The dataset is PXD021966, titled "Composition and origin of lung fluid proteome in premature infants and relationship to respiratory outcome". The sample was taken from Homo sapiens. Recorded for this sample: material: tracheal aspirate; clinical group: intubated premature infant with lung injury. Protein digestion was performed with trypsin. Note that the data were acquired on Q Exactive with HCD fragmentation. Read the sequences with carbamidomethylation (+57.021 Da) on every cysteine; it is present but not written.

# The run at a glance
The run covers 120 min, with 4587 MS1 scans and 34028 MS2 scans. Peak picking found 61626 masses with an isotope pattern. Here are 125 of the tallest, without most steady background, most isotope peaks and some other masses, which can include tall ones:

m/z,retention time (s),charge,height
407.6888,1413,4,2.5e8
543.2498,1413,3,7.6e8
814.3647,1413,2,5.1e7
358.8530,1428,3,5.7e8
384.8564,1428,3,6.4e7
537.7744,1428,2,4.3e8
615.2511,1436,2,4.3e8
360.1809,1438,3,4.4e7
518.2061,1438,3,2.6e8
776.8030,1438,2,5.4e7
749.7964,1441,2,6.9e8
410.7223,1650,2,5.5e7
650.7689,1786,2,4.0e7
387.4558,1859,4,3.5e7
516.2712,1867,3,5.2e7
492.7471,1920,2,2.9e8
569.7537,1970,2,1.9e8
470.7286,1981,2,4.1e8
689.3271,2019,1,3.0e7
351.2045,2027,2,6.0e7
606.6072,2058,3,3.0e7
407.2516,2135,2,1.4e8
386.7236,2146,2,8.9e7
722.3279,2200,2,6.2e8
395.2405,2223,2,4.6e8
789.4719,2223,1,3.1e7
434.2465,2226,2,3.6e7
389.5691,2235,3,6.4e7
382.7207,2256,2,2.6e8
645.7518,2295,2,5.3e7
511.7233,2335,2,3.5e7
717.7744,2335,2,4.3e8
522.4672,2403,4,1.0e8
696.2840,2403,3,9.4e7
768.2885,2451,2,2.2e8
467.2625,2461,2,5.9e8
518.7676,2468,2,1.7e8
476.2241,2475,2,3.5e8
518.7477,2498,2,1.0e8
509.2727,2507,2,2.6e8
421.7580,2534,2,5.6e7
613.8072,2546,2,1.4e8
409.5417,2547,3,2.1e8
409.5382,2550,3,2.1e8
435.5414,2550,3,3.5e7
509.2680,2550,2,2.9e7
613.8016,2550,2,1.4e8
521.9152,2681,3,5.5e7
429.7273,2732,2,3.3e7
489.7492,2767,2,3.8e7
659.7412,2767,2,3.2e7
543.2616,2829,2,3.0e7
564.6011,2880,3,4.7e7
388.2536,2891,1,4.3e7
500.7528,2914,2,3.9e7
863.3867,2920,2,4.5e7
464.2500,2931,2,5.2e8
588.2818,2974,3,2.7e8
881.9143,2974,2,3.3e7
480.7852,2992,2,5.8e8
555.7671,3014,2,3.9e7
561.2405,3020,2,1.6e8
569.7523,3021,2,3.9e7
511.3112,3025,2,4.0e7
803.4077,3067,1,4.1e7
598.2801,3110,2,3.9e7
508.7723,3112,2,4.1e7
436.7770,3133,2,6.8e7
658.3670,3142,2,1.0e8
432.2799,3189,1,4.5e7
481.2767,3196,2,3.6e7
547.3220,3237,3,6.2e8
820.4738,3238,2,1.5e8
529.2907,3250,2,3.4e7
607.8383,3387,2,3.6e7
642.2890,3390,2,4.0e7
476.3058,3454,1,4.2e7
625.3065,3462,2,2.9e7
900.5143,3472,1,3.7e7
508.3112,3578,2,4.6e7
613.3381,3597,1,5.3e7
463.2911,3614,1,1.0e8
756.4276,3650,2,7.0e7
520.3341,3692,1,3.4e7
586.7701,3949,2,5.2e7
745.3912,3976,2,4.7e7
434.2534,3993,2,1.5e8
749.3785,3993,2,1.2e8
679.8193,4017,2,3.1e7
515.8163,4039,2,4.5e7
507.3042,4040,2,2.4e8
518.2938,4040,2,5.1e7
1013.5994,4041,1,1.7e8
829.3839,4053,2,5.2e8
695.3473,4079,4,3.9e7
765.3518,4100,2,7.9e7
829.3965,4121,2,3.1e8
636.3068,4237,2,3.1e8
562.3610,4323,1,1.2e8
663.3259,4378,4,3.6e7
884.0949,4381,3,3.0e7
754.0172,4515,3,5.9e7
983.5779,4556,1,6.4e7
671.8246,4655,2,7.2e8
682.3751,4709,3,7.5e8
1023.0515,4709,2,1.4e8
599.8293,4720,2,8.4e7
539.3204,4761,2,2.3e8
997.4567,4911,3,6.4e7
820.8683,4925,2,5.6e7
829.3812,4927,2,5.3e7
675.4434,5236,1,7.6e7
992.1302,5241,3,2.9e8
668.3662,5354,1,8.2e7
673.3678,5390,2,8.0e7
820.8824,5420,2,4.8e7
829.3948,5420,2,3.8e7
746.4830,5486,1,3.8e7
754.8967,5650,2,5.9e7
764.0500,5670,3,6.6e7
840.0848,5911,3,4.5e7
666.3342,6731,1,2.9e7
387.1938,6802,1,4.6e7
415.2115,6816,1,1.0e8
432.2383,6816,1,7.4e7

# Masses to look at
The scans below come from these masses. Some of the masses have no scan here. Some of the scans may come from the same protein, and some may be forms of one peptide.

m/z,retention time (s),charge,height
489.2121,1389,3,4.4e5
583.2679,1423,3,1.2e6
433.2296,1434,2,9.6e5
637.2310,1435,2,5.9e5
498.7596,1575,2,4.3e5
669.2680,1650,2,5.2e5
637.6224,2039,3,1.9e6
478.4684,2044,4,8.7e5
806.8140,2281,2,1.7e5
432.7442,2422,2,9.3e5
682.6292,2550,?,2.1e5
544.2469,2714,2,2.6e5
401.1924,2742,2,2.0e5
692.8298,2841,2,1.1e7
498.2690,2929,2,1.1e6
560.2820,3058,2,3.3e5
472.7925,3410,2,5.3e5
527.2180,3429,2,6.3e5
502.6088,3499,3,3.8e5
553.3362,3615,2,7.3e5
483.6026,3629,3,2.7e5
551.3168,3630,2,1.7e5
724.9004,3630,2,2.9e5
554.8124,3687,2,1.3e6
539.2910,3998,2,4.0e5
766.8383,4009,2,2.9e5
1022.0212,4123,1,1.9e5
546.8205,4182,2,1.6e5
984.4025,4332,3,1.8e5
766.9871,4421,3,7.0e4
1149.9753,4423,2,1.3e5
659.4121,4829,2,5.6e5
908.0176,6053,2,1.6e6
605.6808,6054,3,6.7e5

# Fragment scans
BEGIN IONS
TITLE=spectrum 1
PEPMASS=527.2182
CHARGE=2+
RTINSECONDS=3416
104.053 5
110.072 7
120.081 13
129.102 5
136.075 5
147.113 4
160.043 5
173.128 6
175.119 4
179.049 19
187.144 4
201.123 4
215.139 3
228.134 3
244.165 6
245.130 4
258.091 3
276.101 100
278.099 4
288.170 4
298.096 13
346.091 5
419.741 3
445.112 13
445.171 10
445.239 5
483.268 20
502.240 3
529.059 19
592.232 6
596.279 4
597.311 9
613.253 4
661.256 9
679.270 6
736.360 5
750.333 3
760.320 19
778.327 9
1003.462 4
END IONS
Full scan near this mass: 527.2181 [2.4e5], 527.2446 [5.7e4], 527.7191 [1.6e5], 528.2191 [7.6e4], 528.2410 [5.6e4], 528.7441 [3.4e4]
Peptide call: CHFFSVPC
Reliability: 99%
Fragment annotation:
Imm-H	110.072
Imm-F	120.081
y1	179.049
y2-H2O	258.091
y2	276.101
b2	298.096
b3	445.171
b4	592.232
b5-H2O	661.256
b5	679.270
b6-H2O	760.320
b6	778.327

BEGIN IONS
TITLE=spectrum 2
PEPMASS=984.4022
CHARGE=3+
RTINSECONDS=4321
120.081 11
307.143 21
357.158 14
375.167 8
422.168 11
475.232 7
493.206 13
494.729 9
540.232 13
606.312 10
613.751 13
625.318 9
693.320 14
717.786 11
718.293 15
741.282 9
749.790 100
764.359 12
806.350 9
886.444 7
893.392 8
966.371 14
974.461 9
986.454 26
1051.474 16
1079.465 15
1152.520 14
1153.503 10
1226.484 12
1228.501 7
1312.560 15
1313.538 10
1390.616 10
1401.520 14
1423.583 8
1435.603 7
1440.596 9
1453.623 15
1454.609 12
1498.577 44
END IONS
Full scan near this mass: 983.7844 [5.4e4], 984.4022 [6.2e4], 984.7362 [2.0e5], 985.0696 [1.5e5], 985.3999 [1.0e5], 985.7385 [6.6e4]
Peptide call: CPVTYGQCLM[Oxidation]LNPPNFCEM[Oxidation]DGQCK
Reliability: 90%
Fragment annotation:
Imm-F	120.081
y2	307.143
b3	357.158
internal M[Oxidation]LN	375.167
y12-CH4SO^2+	717.786
y12-CH4SO^2+ iso1	718.293
y12-NH3^2+	741.282
y12^2+	749.790
b7	806.350
b8	966.371
a9	1051.474
b9	1079.465
y11	1401.520
b12-H2O	1435.603
b12	1453.623
y12	1498.577

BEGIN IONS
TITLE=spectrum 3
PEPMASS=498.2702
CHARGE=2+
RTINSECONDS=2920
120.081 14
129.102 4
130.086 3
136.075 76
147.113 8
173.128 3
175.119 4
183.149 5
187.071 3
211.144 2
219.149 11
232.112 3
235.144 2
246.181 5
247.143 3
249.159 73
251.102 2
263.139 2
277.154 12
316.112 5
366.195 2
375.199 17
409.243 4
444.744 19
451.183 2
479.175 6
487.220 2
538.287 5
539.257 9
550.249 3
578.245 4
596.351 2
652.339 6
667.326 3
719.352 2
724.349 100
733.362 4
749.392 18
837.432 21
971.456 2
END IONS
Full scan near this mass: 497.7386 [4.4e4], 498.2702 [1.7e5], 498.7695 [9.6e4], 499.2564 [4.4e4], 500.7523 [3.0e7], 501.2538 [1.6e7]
Peptide call: FVPLSNYR
Reliability: 95%
Fragment annotation:
Imm-F	120.081
Imm-Y	136.075
y1	175.119
a2	219.149
b2	247.143
y6-H2O^2+	366.195
y6^2+	375.199
y4	539.257
y5	652.339
y6	749.392

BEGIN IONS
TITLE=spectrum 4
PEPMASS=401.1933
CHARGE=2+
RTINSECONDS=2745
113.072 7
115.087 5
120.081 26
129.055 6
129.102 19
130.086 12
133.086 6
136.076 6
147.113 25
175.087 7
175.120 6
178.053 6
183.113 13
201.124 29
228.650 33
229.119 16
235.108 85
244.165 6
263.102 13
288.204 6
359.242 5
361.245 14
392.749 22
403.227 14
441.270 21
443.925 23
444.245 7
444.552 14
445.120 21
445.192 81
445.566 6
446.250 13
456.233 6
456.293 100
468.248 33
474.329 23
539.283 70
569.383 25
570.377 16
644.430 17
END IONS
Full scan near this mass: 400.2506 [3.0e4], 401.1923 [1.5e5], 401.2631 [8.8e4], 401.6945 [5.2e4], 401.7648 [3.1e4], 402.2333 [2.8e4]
Peptide call: DFASSFK
Reliability: 85%
Fragment annotation:
Imm-F	120.081
y1-H2O	129.102
y1-NH3	130.086
y1	147.113
a2	235.108
b2	263.102
y4	468.248
y5	539.283

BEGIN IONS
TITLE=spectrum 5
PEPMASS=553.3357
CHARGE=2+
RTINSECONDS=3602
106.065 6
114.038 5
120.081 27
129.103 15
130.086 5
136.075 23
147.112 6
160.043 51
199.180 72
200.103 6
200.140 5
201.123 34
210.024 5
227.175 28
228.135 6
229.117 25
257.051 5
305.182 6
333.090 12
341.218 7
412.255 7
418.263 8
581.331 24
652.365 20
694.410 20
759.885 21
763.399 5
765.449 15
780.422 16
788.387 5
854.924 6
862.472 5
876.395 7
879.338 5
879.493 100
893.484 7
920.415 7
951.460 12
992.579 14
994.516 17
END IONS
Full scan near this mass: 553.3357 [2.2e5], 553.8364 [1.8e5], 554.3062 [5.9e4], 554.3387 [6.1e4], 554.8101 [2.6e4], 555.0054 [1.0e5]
Peptide call: LLNAIYLSAK
Reliability: 99%
Fragment annotation:
y1-H2O	129.103
y1-NH3	130.086
Imm-Y	136.075
y1	147.112
a2	199.180
y2-H2O	200.140
y2-NH3	201.123
b2	227.175
internal LN	228.135
y3	305.182
b3	341.218
b4	412.255
y4	418.263
y5	581.331
y6	694.410
y7	765.449
y8-NH3	862.472
y8	879.493
y9	992.579

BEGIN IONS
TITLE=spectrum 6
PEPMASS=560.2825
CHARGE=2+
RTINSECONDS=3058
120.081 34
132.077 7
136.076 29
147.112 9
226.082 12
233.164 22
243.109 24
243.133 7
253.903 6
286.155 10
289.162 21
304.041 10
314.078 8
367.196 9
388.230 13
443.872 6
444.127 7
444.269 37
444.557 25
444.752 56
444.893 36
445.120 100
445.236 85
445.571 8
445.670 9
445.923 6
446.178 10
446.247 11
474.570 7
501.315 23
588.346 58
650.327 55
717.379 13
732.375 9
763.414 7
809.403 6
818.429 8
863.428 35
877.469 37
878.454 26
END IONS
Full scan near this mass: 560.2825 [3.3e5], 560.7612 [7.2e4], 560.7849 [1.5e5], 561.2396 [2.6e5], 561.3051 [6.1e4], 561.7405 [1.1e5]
Peptide call: NQNLPWGYK
Reliability: 99%
Fragment annotation:
Imm-Y	136.076
y1	147.112
b2-NH3	226.082
b2	243.109
y3	367.196
y5	650.327
y6	763.414

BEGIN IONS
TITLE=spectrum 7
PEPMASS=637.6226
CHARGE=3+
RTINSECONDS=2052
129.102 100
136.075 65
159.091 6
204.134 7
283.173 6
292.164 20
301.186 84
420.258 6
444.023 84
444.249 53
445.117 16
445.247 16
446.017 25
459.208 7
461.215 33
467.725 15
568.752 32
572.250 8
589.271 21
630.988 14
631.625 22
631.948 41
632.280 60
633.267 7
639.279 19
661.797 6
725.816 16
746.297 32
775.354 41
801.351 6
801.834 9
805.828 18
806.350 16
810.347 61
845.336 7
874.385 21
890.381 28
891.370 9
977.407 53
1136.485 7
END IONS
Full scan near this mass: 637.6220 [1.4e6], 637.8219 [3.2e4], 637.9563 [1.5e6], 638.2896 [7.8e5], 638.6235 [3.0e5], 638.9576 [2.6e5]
Peptide call: YKKPECQSDWQCPGK
Reliability: 99%
Fragment annotation:
y1-H2O	129.102
Imm-Y	136.075
Imm-W	159.091
y2	204.134
y3-H2O	283.173
b2	292.164
y3	301.186
b3	420.258
b7-NH3^2+	459.208
y4	461.215
b7^2+	467.725
b9^2+	568.752
y5-NH3	572.250
y5	589.271
p-H2O^3+	631.625
p-NH3^3+	631.948
p-NH3^3+ iso1	632.280
b10^2+	661.797
b11^2+	725.816
y12^2+	746.297
y6	775.354
y13-H2O^2+	801.351
y13-NH3^2+	801.834
b12^2+	805.828
y13^2+	810.347
y14^2+	874.385
y7	890.381
y8	977.407
b9	1136.485

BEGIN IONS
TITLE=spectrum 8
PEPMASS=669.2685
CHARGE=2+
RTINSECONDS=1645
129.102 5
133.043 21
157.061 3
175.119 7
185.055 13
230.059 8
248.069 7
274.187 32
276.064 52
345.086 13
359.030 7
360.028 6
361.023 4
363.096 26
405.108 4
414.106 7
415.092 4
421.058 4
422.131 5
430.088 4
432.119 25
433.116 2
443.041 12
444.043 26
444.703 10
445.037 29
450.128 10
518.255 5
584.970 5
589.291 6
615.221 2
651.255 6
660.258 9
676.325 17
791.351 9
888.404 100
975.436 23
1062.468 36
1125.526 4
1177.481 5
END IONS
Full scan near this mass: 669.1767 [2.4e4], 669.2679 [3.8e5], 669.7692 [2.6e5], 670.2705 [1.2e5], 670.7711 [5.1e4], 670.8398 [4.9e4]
Peptide call: CDSSPDSAEDVR
Reliability: 99%
Fragment annotation:
a1	133.043
y1	175.119
a2	248.069
y2	274.187
b2	276.064
b3-H2O	345.086
b3	363.096
a4	422.131
b4-H2O	432.119
y8^2+	444.703
b4	450.128
y4	518.255
y5	589.291
internal PDSAED	615.221
p-H2O^2+	660.258
y6	676.325
y7	791.351
y8	888.404
y9	975.436
y10	1062.468

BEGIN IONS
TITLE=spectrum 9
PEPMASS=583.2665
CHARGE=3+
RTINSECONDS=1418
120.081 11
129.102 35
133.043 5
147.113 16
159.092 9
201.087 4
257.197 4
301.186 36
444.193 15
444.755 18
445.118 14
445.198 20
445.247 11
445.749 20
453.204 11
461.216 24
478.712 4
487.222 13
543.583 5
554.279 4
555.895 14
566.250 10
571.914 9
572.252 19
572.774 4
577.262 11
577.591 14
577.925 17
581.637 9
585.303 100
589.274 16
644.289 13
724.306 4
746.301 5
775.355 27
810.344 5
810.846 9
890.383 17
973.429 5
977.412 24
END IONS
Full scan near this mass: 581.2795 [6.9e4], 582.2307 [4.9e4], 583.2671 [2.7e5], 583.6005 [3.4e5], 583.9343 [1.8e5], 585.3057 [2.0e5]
Against scan 7, this peptide measures about 163.07 Da lighter. Recurring here: scan 7's y3, y4, y5, y6, y7, y8, y12^2+ and y13^2+. Shifted by that mass, divided by the ion's charge: scan 7's b3 to 257.197 (b2 here), b9 to 973.429 (b8 here), b9^2+ to 487.222 (b8^2+ here), b11^2+ to 644.289 (b10^2+ here), b12^2+ to 724.306 (b11^2+ here).
Peptide call: KKPECQSDWQCPGK
Reliability: 99%
Fragment annotation:
b2^2+	129.102
Imm-C(cam)	133.043
y1	147.113
Imm-W	159.092
b2	257.197
y3	301.186
y4-NH3	444.193
y4	461.216
b8-NH3^2+	478.712
b8^2+	487.222
y5-NH3	572.252
p-H2O^3+	577.262
p-NH3^3+	577.591
p-NH3^3+ iso1	577.925
y5	589.274
b10^2+	644.289
b11^2+	724.306
y12^2+	746.301
y6	775.355
y13^2+	810.344
y7	890.383
b8	973.429
y8	977.412

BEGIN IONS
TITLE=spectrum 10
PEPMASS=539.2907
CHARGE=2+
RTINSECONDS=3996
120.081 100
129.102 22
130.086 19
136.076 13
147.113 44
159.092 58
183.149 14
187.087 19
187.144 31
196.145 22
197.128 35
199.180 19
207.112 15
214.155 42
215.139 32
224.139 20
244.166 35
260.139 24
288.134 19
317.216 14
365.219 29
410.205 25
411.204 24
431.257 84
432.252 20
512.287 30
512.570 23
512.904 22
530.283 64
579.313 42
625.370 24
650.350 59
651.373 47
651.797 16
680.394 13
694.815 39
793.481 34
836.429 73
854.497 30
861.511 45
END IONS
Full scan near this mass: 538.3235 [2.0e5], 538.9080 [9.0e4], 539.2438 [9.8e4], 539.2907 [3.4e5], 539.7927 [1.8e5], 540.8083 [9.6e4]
Peptide call: QLWAFDAVK
Reliability: 99%
Fragment annotation:
Imm-F	120.081
y1-H2O	129.102
y1-NH3	130.086
y1	147.113
Imm-W	159.092
a2	214.155
b2-H2O	224.139
y3	317.216
y7-NH3^2+	410.205
b3-NH3	411.204
p-H2O^2+	530.283
y5	579.313
y6	650.350
y7	836.429

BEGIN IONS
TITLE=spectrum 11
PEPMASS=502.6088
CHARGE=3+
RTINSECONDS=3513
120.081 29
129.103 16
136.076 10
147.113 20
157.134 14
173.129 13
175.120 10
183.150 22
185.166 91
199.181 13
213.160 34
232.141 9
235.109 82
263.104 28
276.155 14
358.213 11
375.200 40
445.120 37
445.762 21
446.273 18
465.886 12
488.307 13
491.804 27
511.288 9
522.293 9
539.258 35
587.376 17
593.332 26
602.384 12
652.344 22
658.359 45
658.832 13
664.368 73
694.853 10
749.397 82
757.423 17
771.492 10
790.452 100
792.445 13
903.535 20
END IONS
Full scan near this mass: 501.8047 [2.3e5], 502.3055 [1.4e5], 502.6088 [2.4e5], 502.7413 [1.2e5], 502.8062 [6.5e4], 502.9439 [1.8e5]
Relative to scan 3, the neutral mass is about 510.28 Da heavier. Recurring here: scan 3's y1, y4, y5, y6 and y6^2+. Shifted by that mass: that scan's b2 to 757.423 (b7 here).
Peptide call: GDKPIFVPLSNYR
Reliability: 99%
Fragment annotation:
Imm-F	120.081
Imm-Y	136.076
y1	175.120
internal PIF	358.213
y6^2+	375.200
b5	511.288
y4	539.258
y5	652.344
b6	658.359
y6	749.397
b7	757.423

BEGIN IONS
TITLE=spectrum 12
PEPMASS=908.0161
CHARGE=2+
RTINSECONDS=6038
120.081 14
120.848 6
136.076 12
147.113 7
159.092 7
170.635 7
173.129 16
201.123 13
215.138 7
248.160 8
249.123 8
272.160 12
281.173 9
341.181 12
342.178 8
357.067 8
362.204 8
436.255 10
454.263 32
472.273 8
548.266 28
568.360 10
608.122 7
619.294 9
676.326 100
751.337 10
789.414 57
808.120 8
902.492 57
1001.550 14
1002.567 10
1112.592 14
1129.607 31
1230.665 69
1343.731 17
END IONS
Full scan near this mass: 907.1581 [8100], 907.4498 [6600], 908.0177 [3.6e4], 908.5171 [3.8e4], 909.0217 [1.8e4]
Peptide call: SIASLLTQVLLGAGENTK
Reliability: 99%
Fragment annotation:
y1	147.113
a2	173.129
b2	201.123
internal LT	215.138
y2	248.160
b3	272.160
b4-H2O	341.181
y3	362.204
b5-H2O	454.263
b5	472.273
y5	548.266
y6	619.294
y7	676.326
y8	789.414
y9	902.492
y10	1001.550
y11-NH3	1112.592
y11	1129.607
y12	1230.665
y13	1343.731

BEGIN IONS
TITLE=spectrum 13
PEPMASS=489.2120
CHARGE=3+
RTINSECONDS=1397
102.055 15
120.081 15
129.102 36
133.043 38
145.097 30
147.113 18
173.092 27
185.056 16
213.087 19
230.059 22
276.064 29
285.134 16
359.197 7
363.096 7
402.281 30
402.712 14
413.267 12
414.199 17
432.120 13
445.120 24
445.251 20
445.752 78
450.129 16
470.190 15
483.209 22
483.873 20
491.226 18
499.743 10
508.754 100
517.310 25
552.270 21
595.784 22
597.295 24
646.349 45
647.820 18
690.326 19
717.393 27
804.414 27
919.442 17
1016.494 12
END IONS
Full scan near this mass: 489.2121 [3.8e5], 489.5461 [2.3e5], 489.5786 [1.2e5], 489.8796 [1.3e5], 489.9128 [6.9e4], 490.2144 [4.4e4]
Against scan 8, the neutral mass is about 128.09 Da heavier. Recurring here: scan 8's b2, b3 and b4. Shifted by that mass: that scan's y2 to 402.281 (y3 here), y4 to 646.349 (y5 here), y5 to 717.393 (y6 here), y6 to 804.414 (y7 here), y7 to 919.442 (y8 here).
Peptide call: CDSSPDSAEDVRK
Reliability: 99%
Fragment annotation:
Imm-E	102.055
y1-H2O	129.102
a1	133.043
y1	147.113
internal PD	213.087
b2	276.064
y6^2+	359.197
b3	363.096
y3	402.281
y7^2+	402.712
b4-H2O	432.120
b4	450.129
p-H2O^3+	483.209
y9-H2O^2+	499.743
y9^2+	508.754
y4	517.310
y10^2+	552.270
y11^2+	595.784
y5	646.349
y6	717.393
y7	804.414
y8	919.442
y9	1016.494

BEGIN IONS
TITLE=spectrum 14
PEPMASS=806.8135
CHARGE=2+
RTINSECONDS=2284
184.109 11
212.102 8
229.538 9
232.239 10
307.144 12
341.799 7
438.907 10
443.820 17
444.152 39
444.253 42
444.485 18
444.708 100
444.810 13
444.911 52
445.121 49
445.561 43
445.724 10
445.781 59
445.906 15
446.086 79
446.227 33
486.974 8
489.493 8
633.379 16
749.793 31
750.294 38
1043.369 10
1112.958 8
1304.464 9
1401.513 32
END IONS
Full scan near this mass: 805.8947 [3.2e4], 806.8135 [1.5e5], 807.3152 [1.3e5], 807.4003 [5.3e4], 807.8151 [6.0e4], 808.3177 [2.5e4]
Relative to scan 2, the neutral mass is about 1338.57 Da lighter. Shared peaks include scan 2's y2, y11 and y12^2+.
Peptide call: NPPNFCEM[Oxidation]DGQCK
Reliability: 85%
Fragment annotation:
a2	184.109
b2	212.102
y2	307.144
y12^2+	749.793
y12^2+ iso1	750.294
y8	1043.369
y10	1304.464
y11	1401.513

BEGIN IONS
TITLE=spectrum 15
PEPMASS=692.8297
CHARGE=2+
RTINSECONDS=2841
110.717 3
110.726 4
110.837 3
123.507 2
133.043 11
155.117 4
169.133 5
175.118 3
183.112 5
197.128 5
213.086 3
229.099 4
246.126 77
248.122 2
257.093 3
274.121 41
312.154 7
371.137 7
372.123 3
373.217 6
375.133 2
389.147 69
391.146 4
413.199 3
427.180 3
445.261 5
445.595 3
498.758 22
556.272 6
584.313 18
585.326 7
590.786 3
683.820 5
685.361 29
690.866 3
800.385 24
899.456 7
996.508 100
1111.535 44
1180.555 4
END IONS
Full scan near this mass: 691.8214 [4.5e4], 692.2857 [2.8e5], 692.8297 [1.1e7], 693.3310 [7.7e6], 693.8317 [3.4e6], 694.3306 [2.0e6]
Peptide call: CLDPVDTPNPTR
Reliability: 99%
Fragment annotation:
a1	133.043
internal PV-CO	169.133
y1	175.118
internal PV	197.128
internal DP	213.086
a2	246.126
b2	274.121
internal DPV	312.154
b3-H2O	371.137
y3	373.217
b3	389.147
internal PVDT	413.199
internal DPVD	427.180
y9^2+	498.758
y10^2+	556.272
y5	584.313
p-H2O^2+	683.820
y6	685.361
y7	800.385
y8	899.456
y9	996.508
y10	1111.535

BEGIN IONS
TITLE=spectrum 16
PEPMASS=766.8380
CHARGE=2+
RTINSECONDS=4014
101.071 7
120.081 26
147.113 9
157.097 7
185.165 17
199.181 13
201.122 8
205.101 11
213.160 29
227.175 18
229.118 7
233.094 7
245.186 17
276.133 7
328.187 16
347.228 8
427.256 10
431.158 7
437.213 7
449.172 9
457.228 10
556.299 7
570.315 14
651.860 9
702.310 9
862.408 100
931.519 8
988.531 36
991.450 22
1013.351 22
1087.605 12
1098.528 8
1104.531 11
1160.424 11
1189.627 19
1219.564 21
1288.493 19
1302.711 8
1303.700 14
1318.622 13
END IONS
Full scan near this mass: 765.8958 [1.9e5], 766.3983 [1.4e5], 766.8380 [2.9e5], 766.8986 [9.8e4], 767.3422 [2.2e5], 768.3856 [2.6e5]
Peptide call: EHAVEGDCDFQLL
Reliability: 75%
Fragment annotation:
Imm-Q	101.071
Imm-F	120.081
y2-H2O	227.175
y2	245.186
b4	437.213
y12^2+	702.310
b9	1013.351
b10	1160.424
b11	1288.493

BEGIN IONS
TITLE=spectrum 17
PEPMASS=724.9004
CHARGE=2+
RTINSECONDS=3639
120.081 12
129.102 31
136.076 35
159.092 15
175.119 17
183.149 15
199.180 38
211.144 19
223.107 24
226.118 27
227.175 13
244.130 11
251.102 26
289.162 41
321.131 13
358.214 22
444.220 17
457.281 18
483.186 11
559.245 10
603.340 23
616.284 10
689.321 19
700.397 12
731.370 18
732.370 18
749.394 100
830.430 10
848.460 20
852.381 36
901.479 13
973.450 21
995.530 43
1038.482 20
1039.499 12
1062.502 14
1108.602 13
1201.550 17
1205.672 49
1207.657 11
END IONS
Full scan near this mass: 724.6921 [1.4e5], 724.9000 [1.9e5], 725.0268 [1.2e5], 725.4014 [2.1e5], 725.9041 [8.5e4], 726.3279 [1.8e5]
Relative to scan 11, the neutral mass is about 57.02 Da lighter. The peaks in common include that scan's y1 and y6. Shifted by that mass: that scan's b7 to 700.397 (b6 here).
Peptide call: DKPIFVPLSNYR
Reliability: 99%
Fragment annotation:
Imm-F	120.081
Imm-Y	136.076
y1	175.119
internal PI-CO	183.149
internal PI	211.144
b2-H2O	226.118
b2	244.130
internal PIF	358.214
internal PIFV	457.281
y10^2+	603.340
b6	700.397
y6-NH3	732.370
y6	749.394
y7	848.460
y8	995.530
y9	1108.602
y10	1205.672

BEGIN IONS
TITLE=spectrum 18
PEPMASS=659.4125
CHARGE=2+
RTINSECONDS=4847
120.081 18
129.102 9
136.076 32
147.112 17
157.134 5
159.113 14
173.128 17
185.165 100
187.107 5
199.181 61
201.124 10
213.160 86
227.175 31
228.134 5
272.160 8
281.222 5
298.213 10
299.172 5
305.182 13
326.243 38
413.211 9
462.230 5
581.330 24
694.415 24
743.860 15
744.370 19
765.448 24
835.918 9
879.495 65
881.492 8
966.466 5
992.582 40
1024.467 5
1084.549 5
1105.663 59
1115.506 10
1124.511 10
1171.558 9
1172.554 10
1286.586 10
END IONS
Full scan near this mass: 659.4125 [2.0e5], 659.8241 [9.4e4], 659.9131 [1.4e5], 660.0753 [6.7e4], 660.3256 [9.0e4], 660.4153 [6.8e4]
Relative to scan 5, the neutral mass is about 212.15 Da heavier. Shared peaks include that scan's y1, y3, y5, y6, y7, y8 and y9.
Peptide call: LVLLNAIYLSAK
Reliability: 99%
Fragment annotation:
y1-H2O	129.102
Imm-Y	136.076
y1	147.112
a2	185.165
internal LL-CO	199.181
y2-NH3	201.124
b2	213.160
internal LL	227.175
internal LN	228.134
internal LSA	272.160
internal LNA	299.172
y3	305.182
b3	326.243
y5	581.330
y6	694.415
y7	765.448
y8	879.495
y9	992.582
y10	1105.663

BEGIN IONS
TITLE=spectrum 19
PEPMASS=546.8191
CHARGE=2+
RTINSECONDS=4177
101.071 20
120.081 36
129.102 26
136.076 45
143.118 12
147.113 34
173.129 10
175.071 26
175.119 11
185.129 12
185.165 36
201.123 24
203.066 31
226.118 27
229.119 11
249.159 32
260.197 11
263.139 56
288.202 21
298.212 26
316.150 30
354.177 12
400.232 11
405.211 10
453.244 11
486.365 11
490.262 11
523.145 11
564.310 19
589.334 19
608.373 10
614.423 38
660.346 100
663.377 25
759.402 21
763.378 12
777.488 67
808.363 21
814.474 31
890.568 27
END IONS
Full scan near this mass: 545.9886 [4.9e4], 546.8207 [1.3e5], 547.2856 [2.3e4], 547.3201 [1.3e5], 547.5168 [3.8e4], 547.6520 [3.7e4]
Peptide call: SDLYQIILK
Reliability: 99%
Fragment annotation:
Imm-Q	101.071
y1-H2O	129.102
Imm-Y	136.076
y1	147.113
a2	175.071
b2	203.066
y2	260.197
b3	316.150
internal LYQ	405.211
y4	486.365
y5	614.423
y6	777.488
y7	890.568

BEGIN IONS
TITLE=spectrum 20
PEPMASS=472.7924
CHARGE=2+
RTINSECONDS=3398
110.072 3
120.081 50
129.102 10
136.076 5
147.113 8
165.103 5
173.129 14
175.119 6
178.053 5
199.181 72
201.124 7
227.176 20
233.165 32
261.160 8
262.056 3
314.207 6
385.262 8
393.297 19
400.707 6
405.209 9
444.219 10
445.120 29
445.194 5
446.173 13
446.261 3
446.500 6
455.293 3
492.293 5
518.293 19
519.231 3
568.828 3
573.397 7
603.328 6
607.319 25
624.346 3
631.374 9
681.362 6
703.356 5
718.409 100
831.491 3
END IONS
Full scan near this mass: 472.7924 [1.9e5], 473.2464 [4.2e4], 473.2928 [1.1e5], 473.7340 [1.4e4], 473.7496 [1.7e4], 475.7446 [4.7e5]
Peptide call: LISILTER
Reliability: 99%
Fragment annotation:
internal IS-CO	173.129
y1	175.119
a2	199.181
internal IS	201.124
b2	227.176
b3	314.207
y3	405.209
y4	518.293
y5	631.374
y6	718.409
y7	831.491

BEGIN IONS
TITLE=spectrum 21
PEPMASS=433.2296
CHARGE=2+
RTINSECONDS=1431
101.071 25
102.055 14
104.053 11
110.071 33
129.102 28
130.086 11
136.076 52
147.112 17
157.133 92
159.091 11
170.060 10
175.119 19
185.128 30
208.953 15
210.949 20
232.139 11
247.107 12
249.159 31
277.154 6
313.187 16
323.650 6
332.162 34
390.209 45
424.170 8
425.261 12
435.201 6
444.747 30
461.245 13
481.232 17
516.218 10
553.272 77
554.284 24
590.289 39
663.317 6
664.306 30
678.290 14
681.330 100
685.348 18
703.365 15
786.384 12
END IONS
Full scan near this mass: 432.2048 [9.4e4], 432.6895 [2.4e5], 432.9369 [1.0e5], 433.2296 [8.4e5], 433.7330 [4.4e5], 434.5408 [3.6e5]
Peptide call: AIQYGTGR
Reliability: 99%
Fragment annotation:
Imm-Q	101.071
Imm-Y	136.076
a2	157.133
y1	175.119
b2	185.128
y2	232.139
b3	313.187
y6-H2O^2+	332.162
y4	390.209
y5	553.272
y6-H2O	663.317
y6-NH3	664.306
y6	681.330

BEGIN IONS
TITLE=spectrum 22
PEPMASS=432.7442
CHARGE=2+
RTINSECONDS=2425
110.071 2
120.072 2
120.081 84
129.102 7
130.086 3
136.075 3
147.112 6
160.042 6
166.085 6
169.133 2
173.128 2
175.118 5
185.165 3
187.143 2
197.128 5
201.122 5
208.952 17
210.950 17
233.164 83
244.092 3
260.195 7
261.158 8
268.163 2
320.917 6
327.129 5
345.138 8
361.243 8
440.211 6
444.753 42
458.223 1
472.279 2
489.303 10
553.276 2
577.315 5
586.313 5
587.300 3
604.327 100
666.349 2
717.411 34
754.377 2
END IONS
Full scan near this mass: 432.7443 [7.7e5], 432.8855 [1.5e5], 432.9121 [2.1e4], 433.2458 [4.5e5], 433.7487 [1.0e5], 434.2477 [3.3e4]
Peptide call: FIDQTLK
Reliability: 99%
Fragment annotation:
Imm-F	120.081
y1-H2O	129.102
y1-NH3	130.086
y1	147.112
a2	233.164
internal DQ	244.092
y2	260.195
b2	261.158
internal DQT-H2O	327.129
internal DQT	345.138
y3	361.243
internal IDQT	458.223
y4-NH3	472.279
y4	489.303
y5-H2O	586.313
y5-NH3	587.300
y5	604.327
y6	717.411

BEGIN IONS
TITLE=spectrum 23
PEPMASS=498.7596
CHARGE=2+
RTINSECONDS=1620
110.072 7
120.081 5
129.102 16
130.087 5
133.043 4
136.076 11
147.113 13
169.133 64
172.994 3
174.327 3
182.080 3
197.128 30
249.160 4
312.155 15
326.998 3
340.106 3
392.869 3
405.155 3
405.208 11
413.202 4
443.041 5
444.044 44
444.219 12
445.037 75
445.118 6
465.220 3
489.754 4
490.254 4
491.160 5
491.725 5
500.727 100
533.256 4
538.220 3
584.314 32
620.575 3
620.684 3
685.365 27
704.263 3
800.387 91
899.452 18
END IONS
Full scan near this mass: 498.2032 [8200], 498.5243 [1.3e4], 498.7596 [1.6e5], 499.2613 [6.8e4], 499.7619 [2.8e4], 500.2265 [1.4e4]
Relative to scan 15, the neutral mass is about 388.14 Da lighter. The peaks in common include that scan's y5, y6, y7 and y8.
Peptide call: PVDTPNPTR
Reliability: 98%
Fragment annotation:
a2	169.133
b2	197.128
b3	312.155
b4	413.202
p-H2O^2+	489.754
p-H2O^2+ iso1	490.254
y5	584.314
y6	685.365
y7	800.387
y8	899.452

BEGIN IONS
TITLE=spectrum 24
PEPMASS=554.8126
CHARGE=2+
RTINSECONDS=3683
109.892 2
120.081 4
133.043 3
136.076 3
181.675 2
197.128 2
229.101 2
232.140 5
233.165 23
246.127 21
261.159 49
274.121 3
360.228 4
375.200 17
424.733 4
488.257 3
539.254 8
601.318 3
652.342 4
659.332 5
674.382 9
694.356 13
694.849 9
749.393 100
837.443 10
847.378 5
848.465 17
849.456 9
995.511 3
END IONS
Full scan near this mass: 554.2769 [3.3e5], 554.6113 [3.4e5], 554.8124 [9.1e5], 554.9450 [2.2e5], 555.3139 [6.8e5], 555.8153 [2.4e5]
Relative to scan 3, the neutral mass is about 113.08 Da heavier. Recurring here: that scan's y4, y5, y6 and y6^2+. Shifted by that mass: scan 3's b2 to 360.228 (b3 here).
Peptide call: IFVPLSNYR
Reliability: 99%
Fragment annotation:
Imm-F	120.081
Imm-Y	136.076
internal VP	197.128
a2	233.165
b2	261.159
b3	360.228
y6^2+	375.200
y7^2+	424.733
y4	539.254
y5	652.342
y6	749.393
y7	848.465

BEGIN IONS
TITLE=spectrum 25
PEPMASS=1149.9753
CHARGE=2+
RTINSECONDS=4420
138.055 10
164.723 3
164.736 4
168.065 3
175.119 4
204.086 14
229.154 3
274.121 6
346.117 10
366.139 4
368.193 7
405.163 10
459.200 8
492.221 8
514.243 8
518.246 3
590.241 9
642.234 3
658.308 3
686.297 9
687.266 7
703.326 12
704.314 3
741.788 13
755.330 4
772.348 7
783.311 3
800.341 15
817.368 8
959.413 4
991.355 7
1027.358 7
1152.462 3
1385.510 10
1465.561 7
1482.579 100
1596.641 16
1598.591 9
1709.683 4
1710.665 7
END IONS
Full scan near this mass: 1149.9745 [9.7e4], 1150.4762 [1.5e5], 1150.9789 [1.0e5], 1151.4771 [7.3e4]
Peptide call: GQCLMLNPPNFCEMDGQCK
Reliability: 90%
Fragment annotation:
internal CL	274.121
b3	346.117
internal CLM	405.163
b4	459.200
y4	492.221
internal CLML	518.246
b5	590.241
b6-NH3	686.297
b6	703.326
y12^2+	741.788
b7-NH3	800.341
b7	817.368
y8	1027.358
y11	1385.510
y12-NH3	1465.561
y12	1482.579
y14	1709.683

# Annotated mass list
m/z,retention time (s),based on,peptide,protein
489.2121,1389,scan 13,CDSSPDSAEDVRK,AHSG
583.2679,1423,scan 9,KKPECQSDWQCPGK,SLPI
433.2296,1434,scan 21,AIQYGTGR,NAPSA
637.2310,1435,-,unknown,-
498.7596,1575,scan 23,PVDTPNPTR,SLPI
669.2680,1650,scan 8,CDSSPDSAEDVR,AHSG
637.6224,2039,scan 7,YKKPECQSDWQCPGK,SLPI
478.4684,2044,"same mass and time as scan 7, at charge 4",YKKPECQSDWQCPGK,SLPI
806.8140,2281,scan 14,NPPNFCEM[Oxidation]DGQCK,SLPI
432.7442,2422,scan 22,FIDQTLK,SERPING1
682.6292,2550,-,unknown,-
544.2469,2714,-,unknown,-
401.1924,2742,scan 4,DFASSFK,CIB1
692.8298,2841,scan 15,CLDPVDTPNPTR,SLPI
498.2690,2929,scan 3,FVPLSNYR,NAPSA
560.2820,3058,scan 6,NQNLPWGYK,AHSG
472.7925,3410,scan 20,LISILTER,ANXA3
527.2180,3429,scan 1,CHFFSVPC,NAPSA
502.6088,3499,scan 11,GDKPIFVPLSNYR,NAPSA
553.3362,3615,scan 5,LLNAIYLSAK,SERPING1
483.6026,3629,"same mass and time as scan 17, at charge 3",DKPIFVPLSNYR,NAPSA
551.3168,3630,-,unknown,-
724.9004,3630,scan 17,DKPIFVPLSNYR,NAPSA
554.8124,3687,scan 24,IFVPLSNYR,NAPSA
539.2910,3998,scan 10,QLWAFDAVK,AMBP
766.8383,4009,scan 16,EHAVEGDCDFQLL (uncertain),"AHSG, if the peptide is right"
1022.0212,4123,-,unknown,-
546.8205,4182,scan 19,SDLYQIILK,CAPN1
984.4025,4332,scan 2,CPVTYGQCLM[Oxidation]LNPPNFCEM[Oxidation]DGQCK,SLPI
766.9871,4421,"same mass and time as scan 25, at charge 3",GQCLMLNPPNFCEMDGQCK,SLPI
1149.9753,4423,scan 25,GQCLMLNPPNFCEMDGQCK,SLPI
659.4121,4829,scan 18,LVLLNAIYLSAK,SERPING1
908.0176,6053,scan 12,SIASLLTQVLLGAGENTK,SERPING1
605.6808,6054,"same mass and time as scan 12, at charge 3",SIASLLTQVLLGAGENTK,SERPING1

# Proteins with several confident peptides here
- Scans 1, 3, 11, 17, 21 and 24: 6 peptides of Napsin-A (NAPSA, O96009). These scans cover residues 62-74, 109-116 and 138-145 of its 420 residues.
- Scans 2, 7, 9, 14, 15, 23 and 25: 7 peptides of Antileukoproteinase (SLPI, P03973). These scans cover residues 46-60, 72-83 and 89-112 of its 132 residues.
- Scans 5, 12, 18 and 22: 4 peptides of Plasma protease C1 inhibitor (SERPING1, P05155). These scans cover residues 173-190, 287-298 and 335-341 of its 500 residues.
- Scans 6, 8 and 13: 3 peptides of Alpha-2-HS-glycoprotein (AHSG, P02765). These scans cover residues 49-57 and 132-144 of its 367 residues. Scan 16 may belong here too.